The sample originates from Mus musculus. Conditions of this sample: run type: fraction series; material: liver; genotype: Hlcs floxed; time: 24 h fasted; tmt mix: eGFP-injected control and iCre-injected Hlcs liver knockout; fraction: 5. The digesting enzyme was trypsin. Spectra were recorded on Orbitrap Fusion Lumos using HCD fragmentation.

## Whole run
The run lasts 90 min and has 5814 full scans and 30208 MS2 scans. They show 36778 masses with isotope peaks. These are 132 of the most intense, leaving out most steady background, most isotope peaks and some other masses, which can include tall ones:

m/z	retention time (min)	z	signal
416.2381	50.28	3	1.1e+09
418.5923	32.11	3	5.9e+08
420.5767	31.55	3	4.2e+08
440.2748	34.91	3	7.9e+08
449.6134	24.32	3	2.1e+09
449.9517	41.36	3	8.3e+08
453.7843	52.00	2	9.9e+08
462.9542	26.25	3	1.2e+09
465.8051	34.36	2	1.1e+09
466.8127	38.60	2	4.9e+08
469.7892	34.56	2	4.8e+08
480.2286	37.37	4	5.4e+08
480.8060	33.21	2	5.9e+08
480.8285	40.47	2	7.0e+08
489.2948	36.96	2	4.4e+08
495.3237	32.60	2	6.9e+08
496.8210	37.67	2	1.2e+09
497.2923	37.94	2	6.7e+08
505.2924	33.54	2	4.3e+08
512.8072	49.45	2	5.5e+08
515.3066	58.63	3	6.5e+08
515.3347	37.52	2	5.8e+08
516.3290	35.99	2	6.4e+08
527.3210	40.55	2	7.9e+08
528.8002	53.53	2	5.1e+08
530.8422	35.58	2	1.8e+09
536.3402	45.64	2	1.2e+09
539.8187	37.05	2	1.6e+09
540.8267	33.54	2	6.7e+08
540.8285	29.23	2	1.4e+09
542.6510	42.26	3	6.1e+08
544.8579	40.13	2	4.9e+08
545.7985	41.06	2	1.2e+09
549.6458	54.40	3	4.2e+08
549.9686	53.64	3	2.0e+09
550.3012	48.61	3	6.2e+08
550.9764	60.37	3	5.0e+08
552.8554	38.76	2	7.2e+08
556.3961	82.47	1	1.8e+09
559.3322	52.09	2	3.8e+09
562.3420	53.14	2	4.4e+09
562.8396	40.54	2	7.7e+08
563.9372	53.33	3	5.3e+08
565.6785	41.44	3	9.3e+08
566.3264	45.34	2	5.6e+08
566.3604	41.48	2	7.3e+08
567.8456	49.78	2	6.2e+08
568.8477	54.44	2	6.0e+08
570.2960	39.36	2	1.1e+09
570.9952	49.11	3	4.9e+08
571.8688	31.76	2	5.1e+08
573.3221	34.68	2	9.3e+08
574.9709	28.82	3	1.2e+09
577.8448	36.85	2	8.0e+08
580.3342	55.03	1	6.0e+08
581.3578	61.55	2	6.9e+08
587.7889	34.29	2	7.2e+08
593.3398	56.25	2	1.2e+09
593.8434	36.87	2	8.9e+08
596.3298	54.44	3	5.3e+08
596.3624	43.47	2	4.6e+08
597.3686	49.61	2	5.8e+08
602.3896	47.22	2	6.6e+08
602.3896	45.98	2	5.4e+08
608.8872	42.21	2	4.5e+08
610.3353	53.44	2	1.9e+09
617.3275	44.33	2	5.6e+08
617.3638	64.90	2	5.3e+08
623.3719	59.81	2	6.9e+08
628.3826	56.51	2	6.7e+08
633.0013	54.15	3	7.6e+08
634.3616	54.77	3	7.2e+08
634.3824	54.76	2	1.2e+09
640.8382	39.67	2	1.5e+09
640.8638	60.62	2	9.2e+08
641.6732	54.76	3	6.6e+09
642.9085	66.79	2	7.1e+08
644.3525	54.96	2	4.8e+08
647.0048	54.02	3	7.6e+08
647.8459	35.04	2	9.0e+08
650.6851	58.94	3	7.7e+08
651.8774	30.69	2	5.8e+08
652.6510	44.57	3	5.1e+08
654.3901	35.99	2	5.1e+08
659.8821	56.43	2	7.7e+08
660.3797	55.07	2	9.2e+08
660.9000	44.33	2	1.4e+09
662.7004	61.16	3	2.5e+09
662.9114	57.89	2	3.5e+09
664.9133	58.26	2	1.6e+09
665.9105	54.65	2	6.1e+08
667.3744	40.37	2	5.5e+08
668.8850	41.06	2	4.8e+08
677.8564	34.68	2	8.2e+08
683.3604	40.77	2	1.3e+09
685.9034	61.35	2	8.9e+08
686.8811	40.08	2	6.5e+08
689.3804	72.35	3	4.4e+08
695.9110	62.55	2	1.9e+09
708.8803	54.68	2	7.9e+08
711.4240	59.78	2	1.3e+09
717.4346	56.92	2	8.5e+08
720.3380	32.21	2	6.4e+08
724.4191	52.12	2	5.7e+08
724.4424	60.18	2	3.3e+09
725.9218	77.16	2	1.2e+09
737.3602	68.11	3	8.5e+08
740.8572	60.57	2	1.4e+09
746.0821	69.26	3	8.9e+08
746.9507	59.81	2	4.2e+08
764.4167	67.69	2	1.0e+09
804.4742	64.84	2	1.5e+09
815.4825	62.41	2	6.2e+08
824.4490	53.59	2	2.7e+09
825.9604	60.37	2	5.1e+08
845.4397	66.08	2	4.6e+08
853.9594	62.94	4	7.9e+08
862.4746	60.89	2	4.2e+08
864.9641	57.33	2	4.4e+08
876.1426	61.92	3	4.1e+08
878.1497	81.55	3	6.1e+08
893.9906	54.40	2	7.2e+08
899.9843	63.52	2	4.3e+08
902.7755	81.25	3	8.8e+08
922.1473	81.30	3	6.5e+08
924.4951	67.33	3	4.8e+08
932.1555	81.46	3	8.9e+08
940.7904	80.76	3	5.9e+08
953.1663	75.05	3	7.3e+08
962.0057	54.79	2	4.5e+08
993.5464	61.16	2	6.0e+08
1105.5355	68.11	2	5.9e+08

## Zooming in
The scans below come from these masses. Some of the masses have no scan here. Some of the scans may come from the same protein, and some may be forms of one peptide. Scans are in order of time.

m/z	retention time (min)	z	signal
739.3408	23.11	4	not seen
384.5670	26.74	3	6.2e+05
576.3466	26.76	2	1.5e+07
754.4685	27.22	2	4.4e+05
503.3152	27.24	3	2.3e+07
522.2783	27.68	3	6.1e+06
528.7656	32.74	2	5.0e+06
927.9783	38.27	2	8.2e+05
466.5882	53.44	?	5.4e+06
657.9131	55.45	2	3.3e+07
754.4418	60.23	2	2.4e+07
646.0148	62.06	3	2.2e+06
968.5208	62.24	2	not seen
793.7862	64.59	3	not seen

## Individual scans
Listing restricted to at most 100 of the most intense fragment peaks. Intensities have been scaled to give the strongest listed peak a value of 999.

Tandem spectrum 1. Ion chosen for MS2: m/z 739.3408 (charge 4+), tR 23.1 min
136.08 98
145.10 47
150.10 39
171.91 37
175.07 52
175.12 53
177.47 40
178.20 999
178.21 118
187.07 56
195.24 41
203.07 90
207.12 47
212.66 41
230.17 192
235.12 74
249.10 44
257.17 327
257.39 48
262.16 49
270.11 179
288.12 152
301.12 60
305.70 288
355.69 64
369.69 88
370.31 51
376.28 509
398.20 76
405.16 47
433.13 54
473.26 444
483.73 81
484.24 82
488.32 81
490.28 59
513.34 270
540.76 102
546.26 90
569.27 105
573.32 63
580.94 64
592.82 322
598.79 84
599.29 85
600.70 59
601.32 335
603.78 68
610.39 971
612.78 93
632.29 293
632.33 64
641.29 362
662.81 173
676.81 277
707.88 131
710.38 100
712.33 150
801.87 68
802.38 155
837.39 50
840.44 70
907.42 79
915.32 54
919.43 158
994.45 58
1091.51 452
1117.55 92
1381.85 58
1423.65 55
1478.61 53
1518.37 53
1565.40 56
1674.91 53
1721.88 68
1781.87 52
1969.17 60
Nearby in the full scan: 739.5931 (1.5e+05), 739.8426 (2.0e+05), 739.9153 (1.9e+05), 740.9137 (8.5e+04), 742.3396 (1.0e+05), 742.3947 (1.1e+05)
Putative peptide: [TMT6plex]-AGDQHGGGGGGGSGAAGGGGGENYDDPHK[TMT6plex]
Chance of being right: 99%
Source protein: Heterogeneous nuclear ribonucleoprotein L (Hnrnpl, Q8R081)
Interpreted peaks:
* 136.08 = imm. Y
* 187.07 = internal-GE
* 207.12 = internal-PH-CO
* 230.17 = tag ion
* 235.12 = internal-PH
* 257.17 = y2²⁺
* 301.12 = internal-GDQ
* 305.70 = y3²⁺
* 369.69 = b5²⁺
* 376.28 = y1
* 398.20 = b6²⁺
* 473.26 = b3
* 483.73 = b9²⁺
* 484.24 = b9²⁺ iso1
* 513.34 = y2
* 540.76 = b11²⁺
* 569.27 = b12²⁺
* 573.32 = a4
* 601.32 = b4
* 603.78 = b13-H2O²⁺
* 610.39 = y3
* 612.78 = b13²⁺
* 632.29 = b14-H2O²⁺
* 641.29 = b14²⁺
* 676.81 = b15²⁺
* 712.33 = b16²⁺
* 801.87 = y14²⁺
* 837.39 = y15²⁺
* 840.44 = y5
* 1117.55 = y7
* 1423.65 = b16

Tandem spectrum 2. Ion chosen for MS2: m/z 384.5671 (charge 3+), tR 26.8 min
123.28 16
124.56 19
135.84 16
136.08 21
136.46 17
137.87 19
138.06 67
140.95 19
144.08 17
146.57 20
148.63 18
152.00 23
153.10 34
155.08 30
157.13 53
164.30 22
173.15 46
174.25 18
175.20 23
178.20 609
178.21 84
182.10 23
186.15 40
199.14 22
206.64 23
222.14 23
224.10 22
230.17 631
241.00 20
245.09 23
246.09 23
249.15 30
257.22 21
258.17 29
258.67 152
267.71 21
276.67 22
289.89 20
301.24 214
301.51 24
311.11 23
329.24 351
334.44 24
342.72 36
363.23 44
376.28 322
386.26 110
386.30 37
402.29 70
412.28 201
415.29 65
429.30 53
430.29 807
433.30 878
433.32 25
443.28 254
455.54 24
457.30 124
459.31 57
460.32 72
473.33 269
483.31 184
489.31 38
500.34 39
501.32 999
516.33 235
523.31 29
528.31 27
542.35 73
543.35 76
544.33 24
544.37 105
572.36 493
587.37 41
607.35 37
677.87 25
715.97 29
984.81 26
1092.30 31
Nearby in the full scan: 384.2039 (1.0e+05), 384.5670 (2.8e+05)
Putative peptide: [TMT6plex]-VTAAM[Oxidation]GK[TMT6plex]
Chance of being right: 98%
Source protein: Large ribosomal subunit protein eL27 (Rpl27, P61358)
Interpreted peaks:
* 230.17 = tag ion
* 301.24 = a1
* 329.24 = b1
* 363.23 = prec-CH4SO³⁺
* 376.28 = y1
* 402.29 = a2
* 412.28 = b2-H2O
* 415.29 = y2-H2O
* 430.29 = b2
* 433.30 = y2
* 473.33 = a3
* 483.31 = b3-H2O
* 501.32 = b3
* 516.33 = y3-CH4SO
* 544.37 = a4
* 572.36 = b4
* 587.37 = y4-CH4SO

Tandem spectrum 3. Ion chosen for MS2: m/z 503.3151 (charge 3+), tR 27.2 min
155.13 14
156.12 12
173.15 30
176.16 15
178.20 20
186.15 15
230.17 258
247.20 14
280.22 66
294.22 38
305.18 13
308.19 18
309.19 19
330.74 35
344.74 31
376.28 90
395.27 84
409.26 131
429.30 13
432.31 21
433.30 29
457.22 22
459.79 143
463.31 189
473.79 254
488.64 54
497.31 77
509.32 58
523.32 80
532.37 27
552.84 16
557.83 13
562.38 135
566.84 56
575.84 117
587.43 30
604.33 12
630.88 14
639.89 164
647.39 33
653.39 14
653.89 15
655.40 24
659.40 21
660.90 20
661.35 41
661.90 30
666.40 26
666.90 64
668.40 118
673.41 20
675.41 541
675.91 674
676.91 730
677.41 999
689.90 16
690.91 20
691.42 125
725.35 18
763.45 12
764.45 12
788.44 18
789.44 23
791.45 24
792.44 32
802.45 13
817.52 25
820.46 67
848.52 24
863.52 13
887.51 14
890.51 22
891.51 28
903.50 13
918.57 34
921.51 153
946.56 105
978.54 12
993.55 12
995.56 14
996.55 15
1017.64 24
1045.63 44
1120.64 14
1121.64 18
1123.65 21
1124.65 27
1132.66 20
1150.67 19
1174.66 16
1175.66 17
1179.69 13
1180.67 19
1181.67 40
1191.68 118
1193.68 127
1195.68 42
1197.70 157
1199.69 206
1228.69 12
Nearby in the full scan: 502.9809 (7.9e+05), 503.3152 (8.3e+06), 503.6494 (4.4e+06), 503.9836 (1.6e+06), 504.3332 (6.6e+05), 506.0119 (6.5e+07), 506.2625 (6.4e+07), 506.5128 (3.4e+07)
Putative peptide: [TMT6plex]-K[TMT6plex]TEEVSK[TMT6plex]
Chance of being right: 85%
Interpreted peaks:
* 230.17 = tag ion
* 294.22 = b1²⁺
* 344.74 = b2²⁺
* 376.28 = y1
* 409.26 = b3²⁺
* 463.31 = y2
* 473.79 = b4²⁺
* 497.31 = prec-H2O³⁺
* 523.32 = b5²⁺
* 557.83 = b6-H2O²⁺
* 562.38 = y3
* 566.84 = b6²⁺
* 587.43 = b1
* 673.41 = y4-H2O
* 691.42 = y4
* 802.45 = y5-H2O
* 817.52 = b3
* 820.46 = y5
* 903.50 = y6-H2O
* 918.57 = a4
* 921.51 = y6
* 946.56 = b4
* 1017.64 = a5
* 1045.63 = b5
* 1132.66 = b6

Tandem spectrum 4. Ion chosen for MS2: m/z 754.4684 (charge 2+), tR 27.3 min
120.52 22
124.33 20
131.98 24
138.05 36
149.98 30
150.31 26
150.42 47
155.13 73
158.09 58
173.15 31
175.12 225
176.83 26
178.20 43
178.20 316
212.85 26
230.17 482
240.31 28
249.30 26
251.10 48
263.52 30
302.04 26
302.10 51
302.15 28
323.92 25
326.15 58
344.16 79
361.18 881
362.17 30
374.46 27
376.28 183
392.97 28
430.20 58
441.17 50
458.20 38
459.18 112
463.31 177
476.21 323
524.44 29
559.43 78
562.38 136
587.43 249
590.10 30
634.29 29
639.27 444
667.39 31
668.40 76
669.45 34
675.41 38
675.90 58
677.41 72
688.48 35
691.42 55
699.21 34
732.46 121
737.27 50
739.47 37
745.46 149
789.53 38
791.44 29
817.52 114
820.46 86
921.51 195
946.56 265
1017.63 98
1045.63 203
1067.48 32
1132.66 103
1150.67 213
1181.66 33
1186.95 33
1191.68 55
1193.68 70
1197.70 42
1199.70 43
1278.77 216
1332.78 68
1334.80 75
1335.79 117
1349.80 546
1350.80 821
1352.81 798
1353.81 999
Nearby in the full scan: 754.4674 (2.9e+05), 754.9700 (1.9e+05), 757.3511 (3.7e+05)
Same neutral mass as scan 3, in a different charge state and at about the same time. Recurring here: that scan's b5, b6, y1, y2, y3, y4, y5 and y6.
Putative peptide: [TMT6plex]-K[TMT6plex]TEEVSK[TMT6plex]
Chance of being right: 85%
Interpreted peaks:
* 230.17 = tag ion
* 376.28 = y1
* 463.31 = y2
* 559.43 = a1
* 562.38 = y3
* 587.43 = b1
* 688.48 = b2
* 691.42 = y4
* 745.46 = prec-H2O²⁺
* 789.53 = a3
* 817.52 = b3
* 820.46 = y5
* 921.51 = y6
* 946.56 = b4
* 1017.63 = a5
* 1045.63 = b5
* 1132.66 = b6

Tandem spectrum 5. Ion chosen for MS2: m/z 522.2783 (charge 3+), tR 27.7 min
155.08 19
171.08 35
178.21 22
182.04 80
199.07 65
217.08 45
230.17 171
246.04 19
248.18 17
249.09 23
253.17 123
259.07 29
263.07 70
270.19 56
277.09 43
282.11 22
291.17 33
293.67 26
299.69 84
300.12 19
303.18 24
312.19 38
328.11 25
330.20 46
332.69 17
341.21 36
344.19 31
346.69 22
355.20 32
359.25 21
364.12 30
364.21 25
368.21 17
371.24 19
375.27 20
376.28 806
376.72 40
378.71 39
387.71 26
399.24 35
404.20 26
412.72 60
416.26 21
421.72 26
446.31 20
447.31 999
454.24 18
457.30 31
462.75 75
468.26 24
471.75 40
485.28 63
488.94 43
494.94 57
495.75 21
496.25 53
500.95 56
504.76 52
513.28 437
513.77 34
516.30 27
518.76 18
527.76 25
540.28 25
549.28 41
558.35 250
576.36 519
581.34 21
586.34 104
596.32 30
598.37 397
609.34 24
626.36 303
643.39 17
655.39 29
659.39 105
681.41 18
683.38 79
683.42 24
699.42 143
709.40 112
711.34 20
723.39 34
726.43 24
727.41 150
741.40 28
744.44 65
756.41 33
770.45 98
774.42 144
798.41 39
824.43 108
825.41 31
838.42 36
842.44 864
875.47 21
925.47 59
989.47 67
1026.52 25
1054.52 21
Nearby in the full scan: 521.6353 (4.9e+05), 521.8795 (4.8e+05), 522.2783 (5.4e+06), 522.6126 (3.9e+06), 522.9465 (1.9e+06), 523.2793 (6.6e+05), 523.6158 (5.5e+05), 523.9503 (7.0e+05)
Putative peptide: LRENLTDM[Oxidation]EAK[TMT6plex]
Chance of being right: 99%
Source protein: CAP-Gly domain-containing linker protein 1 (Clip1, Q922J3)
Interpreted peaks:
* 199.07 = internal-TD-H2O
* 217.08 = internal-TD
* 230.17 = tag ion
* 249.09 = internal-M[Oxidation]E-CO
* 253.17 = b2-NH3
* 259.07 = internal-M[Oxidation]E-H2O
* 263.07 = internal-DM[Oxidation]
* 270.19 = b2
* 277.09 = internal-M[Oxidation]E
* 355.20 = b6-H2O²⁺
* 359.25 = y1-NH3
* 364.12 = internal-TDM[Oxidation]
* 364.21 = b6²⁺
* 371.24 = a3
* 376.28 = y1
* 399.24 = b3
* 412.72 = b7-H2O²⁺
* 421.72 = b7²⁺
* 447.31 = y2
* 485.28 = a4
* 496.25 = b4-NH3
* 500.95 = prec-CH4SO³⁺
* 513.28 = b4
* 558.35 = y3-H2O
* 576.36 = y3
* 598.37 = a5
* 609.34 = b5-NH3
* 626.36 = b5
* 659.39 = y4-CH4SO
* 699.42 = a6
* 709.40 = b6-H2O
* 723.39 = y4
* 727.41 = b6
* 774.42 = y5-CH4SO
* 824.43 = b7-H2O
* 825.41 = b7-NH3
* 838.42 = y5
* 842.44 = b7
* 875.47 = y6-CH4SO
* 925.47 = b8-CH4SO
* 989.47 = b8
* 1054.52 = b9-CH4SO

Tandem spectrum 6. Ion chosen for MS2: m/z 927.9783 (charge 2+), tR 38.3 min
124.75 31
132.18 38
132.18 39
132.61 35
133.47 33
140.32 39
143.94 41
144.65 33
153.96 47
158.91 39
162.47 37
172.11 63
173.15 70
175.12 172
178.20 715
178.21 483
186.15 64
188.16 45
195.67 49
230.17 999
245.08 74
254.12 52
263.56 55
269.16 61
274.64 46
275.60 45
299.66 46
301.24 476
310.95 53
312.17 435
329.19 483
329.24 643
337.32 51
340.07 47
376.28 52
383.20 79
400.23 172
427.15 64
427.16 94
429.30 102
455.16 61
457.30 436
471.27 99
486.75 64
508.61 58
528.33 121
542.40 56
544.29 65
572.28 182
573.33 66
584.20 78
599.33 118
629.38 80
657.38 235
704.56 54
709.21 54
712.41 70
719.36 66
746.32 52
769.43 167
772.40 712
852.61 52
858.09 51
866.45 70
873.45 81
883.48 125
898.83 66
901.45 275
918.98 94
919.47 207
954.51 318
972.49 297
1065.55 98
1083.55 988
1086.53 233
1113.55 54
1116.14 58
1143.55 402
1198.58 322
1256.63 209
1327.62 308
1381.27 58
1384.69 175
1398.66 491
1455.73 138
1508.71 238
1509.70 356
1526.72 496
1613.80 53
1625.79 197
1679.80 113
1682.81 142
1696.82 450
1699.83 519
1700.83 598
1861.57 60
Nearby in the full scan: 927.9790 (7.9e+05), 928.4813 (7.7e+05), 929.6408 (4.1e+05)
Putative peptide: [TMT6plex]-VQAEDEANGLQAAPGR
Chance of being right: 99%
Source protein: CAP-Gly domain-containing linker protein 1 (Clip1, Q922J3)
Interpreted peaks:
* 175.12 = y1
* 230.17 = tag ion
* 245.08 = internal-ED
* 301.24 = a1
* 312.17 = y3-NH3
* 329.19 = y3
* 329.24 = b1
* 383.20 = y4-NH3
* 400.23 = y4
* 429.30 = a2
* 457.30 = b2
* 471.27 = y5
* 528.33 = b3
* 599.33 = y6
* 629.38 = a4
* 657.38 = b4
* 712.41 = y7
* 769.43 = y8
* 772.40 = b5
* 866.45 = y9-NH3
* 873.45 = a6
* 883.48 = y9
* 901.45 = b6
* 918.98 = prec-H2O²⁺
* 919.47 = prec-NH3²⁺
* 954.51 = y10
* 972.49 = b7
* 1065.55 = y11-H2O
* 1083.55 = y11
* 1086.53 = b8
* 1143.55 = b9
* 1198.58 = y12
* 1256.63 = b10
* 1327.62 = y13
* 1384.69 = b11
* 1398.66 = y14
* 1455.73 = b12
* 1508.71 = y15-H2O
* 1509.70 = y15-NH3
* 1526.72 = y15

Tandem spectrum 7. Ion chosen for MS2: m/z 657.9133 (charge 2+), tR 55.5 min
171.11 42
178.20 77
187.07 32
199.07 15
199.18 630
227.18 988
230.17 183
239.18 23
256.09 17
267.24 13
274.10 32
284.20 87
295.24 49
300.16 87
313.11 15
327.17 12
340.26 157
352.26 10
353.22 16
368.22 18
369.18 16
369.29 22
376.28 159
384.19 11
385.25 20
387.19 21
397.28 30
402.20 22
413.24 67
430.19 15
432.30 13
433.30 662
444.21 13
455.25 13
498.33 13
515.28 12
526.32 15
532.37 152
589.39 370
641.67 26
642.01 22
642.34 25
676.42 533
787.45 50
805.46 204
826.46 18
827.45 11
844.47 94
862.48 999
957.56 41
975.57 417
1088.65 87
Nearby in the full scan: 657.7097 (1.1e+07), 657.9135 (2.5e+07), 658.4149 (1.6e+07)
Putative peptide: ILIIGESGVGK[TMT6plex]
Chance of being right: 99%
Source protein: Ras-related protein Rab-18 (Rab18, P35293)
Interpreted peaks:
* 171.11 = internal-IG
* 187.07 = internal-GE
* 199.18 = a2
* 227.18 = b2
* 230.17 = tag ion
* 256.09 = internal-GES-H2O
* 274.10 = internal-GES
* 284.20 = internal-IIG
* 300.16 = internal-IGE
* 340.26 = b3
* 376.28 = y1
* 387.19 = internal-IGES
* 397.28 = internal-LIIG
* 413.24 = internal-IIGE
* 433.30 = y2
* 532.37 = y3
* 589.39 = y4
* 676.42 = y5
* 787.45 = y6-H2O
* 805.46 = y6
* 844.47 = y7-H2O
* 862.48 = y7
* 957.56 = y8-H2O
* 975.57 = y8
* 1088.65 = y9

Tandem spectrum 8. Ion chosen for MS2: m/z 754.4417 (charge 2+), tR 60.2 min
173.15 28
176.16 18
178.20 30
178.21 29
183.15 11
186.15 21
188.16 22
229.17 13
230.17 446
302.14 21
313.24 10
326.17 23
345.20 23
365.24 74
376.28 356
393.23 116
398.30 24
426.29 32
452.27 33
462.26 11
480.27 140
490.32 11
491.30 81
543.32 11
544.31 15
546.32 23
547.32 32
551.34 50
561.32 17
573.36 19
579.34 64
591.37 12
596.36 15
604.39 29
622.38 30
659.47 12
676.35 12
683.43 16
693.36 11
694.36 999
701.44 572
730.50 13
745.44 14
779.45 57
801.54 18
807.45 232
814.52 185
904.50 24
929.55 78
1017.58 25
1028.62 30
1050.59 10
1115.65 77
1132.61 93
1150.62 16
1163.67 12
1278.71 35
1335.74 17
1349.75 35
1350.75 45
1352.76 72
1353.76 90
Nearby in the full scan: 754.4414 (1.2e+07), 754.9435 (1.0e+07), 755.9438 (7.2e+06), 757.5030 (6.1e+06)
Putative peptide: [TMT6plex]-YSVDIPLDK[TMT6plex]
Chance of being right: 99%
Source protein: Large ribosomal subunit protein eL27 (Rpl27, P61358)
Interpreted peaks:
* 230.17 = tag ion
* 302.14 = internal-SVD
* 326.17 = internal-DIP
* 365.24 = a1
* 376.28 = y1
* 393.23 = b1
* 452.27 = a2
* 462.26 = b2-H2O
* 480.27 = b2
* 491.30 = y2
* 551.34 = a3
* 561.32 = b3-H2O
* 579.34 = b3
* 604.39 = y3
* 676.35 = b4-H2O
* 683.43 = y4-H2O
* 694.36 = b4
* 701.44 = y4
* 745.44 = prec-H2O²⁺
* 779.45 = a5
* 807.45 = b5
* 814.52 = y5
* 904.50 = b6
* 929.55 = y6
* 1017.58 = b7
* 1028.62 = y7
* 1115.65 = y8
* 1132.61 = b8

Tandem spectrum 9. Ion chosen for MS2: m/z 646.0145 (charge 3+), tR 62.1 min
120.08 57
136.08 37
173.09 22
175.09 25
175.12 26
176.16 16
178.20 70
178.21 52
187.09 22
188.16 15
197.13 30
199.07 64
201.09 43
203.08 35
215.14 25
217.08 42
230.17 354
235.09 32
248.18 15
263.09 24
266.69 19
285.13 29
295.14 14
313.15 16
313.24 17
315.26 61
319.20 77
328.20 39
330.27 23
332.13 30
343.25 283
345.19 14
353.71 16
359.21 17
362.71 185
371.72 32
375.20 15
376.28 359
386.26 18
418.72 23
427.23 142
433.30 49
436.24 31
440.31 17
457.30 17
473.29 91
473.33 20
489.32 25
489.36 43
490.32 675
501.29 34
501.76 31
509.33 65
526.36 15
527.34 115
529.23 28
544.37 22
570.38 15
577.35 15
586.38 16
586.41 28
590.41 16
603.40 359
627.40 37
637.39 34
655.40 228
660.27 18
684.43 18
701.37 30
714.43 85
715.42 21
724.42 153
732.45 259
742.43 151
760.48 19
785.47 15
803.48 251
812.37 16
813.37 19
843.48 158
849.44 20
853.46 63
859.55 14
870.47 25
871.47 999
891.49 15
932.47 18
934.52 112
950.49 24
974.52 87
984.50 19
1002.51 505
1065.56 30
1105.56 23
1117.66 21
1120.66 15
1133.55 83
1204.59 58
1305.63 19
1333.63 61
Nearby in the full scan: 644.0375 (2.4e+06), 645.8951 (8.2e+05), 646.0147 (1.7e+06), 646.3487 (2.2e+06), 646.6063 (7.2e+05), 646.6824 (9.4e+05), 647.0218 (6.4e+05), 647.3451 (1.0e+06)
Putative peptide: [TMT6plex]-LPSQSEMMAEINK[TMT6plex]
Chance of being right: 99%
Source protein: Flavin-containing monooxygenase 5 (Fmo5, P97872)
Interpreted peaks:
* 173.09 = internal-AE-CO
* 175.09 = internal-MA-CO
* 199.07 = internal-SE-H2O
* 201.09 = internal-AE
* 203.08 = internal-MA
* 217.08 = internal-SE
* 230.17 = tag ion
* 235.09 = internal-MM-CO
* 263.09 = internal-MM
* 295.14 = internal-PSQ-H2O
* 313.15 = internal-PSQ
* 315.26 = a1
* 332.13 = internal-MAE
* 343.25 = b1
* 376.28 = y1
* 440.31 = b2
* 473.29 = y2-NH3
* 490.32 = y2
* 509.33 = b3-H2O
* 527.34 = b3
* 529.23 = internal-PSQSE
* 586.38 = y3-NH3
* 603.40 = y3
* 627.40 = a4
* 637.39 = b4-H2O
* 655.40 = b4
* 660.27 = internal-PSQSEM
* 714.43 = y4-H2O
* 715.42 = y4-NH3
* 724.42 = b5-H2O
* 732.45 = y4
* 742.43 = b5
* 785.47 = y5-H2O
* 803.48 = y5
* 843.48 = a6
* 853.46 = b6-H2O
* 871.47 = b6
* 934.52 = y6
* 974.52 = a7
* 984.50 = b7-H2O
* 1002.51 = b7
* 1065.56 = y7
* 1105.56 = a8
* 1133.55 = b8
* 1204.59 = b9
* 1305.63 = a10
* 1333.63 = b10

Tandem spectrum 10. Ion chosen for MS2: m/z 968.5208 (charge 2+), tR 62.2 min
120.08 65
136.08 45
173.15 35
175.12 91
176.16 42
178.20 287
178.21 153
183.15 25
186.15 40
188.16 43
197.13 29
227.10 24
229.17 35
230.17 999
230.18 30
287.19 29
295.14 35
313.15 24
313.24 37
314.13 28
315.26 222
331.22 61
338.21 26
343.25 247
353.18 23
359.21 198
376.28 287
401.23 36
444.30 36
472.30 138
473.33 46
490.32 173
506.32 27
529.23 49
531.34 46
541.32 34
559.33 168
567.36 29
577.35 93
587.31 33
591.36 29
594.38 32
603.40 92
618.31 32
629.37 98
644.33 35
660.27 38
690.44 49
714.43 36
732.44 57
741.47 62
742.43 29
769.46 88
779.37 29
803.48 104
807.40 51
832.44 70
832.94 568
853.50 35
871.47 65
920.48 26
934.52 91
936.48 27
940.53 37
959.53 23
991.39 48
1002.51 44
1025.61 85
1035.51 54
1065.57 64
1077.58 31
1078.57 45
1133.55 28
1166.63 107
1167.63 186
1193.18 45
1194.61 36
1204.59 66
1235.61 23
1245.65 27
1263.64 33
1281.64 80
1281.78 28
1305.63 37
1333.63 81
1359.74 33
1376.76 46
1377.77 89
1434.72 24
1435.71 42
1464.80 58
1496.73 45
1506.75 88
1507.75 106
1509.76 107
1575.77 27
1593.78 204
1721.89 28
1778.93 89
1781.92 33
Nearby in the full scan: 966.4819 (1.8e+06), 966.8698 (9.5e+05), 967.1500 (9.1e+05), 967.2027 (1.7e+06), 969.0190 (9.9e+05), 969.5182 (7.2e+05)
Same neutral mass as scan 9, at another charge and at about the same time. The peaks in common include that scan's b10, y1, y2, y3, y4, y5, y6 and y7.
Putative peptide: [TMT6plex]-LPSQSEMMAEINK[TMT6plex]
Chance of being right: 99%
Source protein: Flavin-containing monooxygenase 5 (Fmo5, P97872)
Interpreted peaks:
* 230.17 = tag ion
* 295.14 = internal-PSQ-H2O
* 313.15 = internal-PSQ
* 315.26 = a1
* 343.25 = b1
* 376.28 = y1
* 490.32 = y2
* 529.23 = internal-PSQSE
* 603.40 = y3
* 660.27 = internal-PSQSEM
* 714.43 = y4-H2O
* 732.44 = y4
* 742.43 = b5
* 803.48 = y5
* 871.47 = b6
* 934.52 = y6
* 1002.51 = b7
* 1065.57 = y7
* 1133.55 = b8
* 1194.61 = y8
* 1204.59 = b9
* 1281.64 = y9
* 1305.63 = a10
* 1333.63 = b10
* 1496.73 = y11
* 1575.77 = y12-H2O
* 1593.78 = y12

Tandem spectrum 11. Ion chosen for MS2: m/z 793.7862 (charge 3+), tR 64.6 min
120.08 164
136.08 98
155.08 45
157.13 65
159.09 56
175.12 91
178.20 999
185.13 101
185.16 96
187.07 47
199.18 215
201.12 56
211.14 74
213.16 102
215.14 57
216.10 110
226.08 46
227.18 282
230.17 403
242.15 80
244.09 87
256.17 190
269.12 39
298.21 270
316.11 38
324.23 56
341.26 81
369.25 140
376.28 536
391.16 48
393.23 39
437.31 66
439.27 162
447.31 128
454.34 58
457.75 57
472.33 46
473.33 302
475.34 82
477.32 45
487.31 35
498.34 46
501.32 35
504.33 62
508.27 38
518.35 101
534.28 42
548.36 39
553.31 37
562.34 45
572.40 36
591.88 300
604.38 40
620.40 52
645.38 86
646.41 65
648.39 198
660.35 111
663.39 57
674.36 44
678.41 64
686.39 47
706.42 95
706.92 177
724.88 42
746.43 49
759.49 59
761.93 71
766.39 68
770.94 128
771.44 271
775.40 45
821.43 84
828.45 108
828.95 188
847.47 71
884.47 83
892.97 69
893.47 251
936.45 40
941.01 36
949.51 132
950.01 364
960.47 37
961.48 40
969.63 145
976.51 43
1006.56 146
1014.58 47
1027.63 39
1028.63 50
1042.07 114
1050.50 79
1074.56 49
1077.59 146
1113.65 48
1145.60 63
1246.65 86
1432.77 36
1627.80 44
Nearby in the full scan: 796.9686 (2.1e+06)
Putative peptide: VIVIGIGNSGGDLAVEISHTAK[TMT6plex]
Chance of being right: 90%
Source protein: Flavin-containing monooxygenase 5 (Fmo5, P97872)
Interpreted peaks:
* 185.16 = a2
* 213.16 = b2
* 230.17 = tag ion
* 376.28 = y1
* 447.31 = y2
* 548.36 = y3
* 884.47 = y16-NH3²⁺
* 892.97 = y16²⁺
* 941.01 = y17-NH3²⁺
* 949.51 = y17²⁺
* 1014.58 = y7
* 1113.65 = y8

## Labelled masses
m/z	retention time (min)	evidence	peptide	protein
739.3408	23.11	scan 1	[TMT6plex]-AGDQHGGGGGGGSGAAGGGGGENYDDPHK[TMT6plex]	Hnrnpl
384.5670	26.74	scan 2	[TMT6plex]-VTAAM[Oxidation]GK[TMT6plex]	Rpl27
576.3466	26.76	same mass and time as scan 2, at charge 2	[TMT6plex]-VTAAM[Oxidation]GK[TMT6plex]	Rpl27
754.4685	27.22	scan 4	[TMT6plex]-K[TMT6plex]TEEVSK[TMT6plex]	-
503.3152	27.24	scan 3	[TMT6plex]-K[TMT6plex]TEEVSK[TMT6plex]	-
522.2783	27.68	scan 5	LRENLTDM[Oxidation]EAK[TMT6plex]	Clip1
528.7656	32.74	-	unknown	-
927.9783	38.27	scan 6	[TMT6plex]-VQAEDEANGLQAAPGR	Clip1
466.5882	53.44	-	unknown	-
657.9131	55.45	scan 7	ILIIGESGVGK[TMT6plex]	Rab18
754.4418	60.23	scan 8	[TMT6plex]-YSVDIPLDK[TMT6plex]	Rpl27
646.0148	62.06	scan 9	[TMT6plex]-LPSQSEMMAEINK[TMT6plex]	Fmo5
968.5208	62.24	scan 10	[TMT6plex]-LPSQSEMMAEINK[TMT6plex]	Fmo5
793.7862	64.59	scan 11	VIVIGIGNSGGDLAVEISHTAK[TMT6plex]	Fmo5

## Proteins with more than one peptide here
- Scans 2 and 8: 2 peptides of Large ribosomal subunit protein eL27 (Rpl27, P61358). These scans cover residues 53-59 and 85-93 of its 136 residues.
- Scans 5 and 6: 2 peptides of CAP-Gly domain-containing linker protein 1 (Clip1, Q922J3). These scans cover residues 128-143 and 851-861 of its 1391 residues.
- Scans 9, 10 and 11: 2 peptides of Flavin-containing monooxygenase 5 (Fmo5, P97872). These scans cover residues 188-209 and 399-411 of its 533 residues.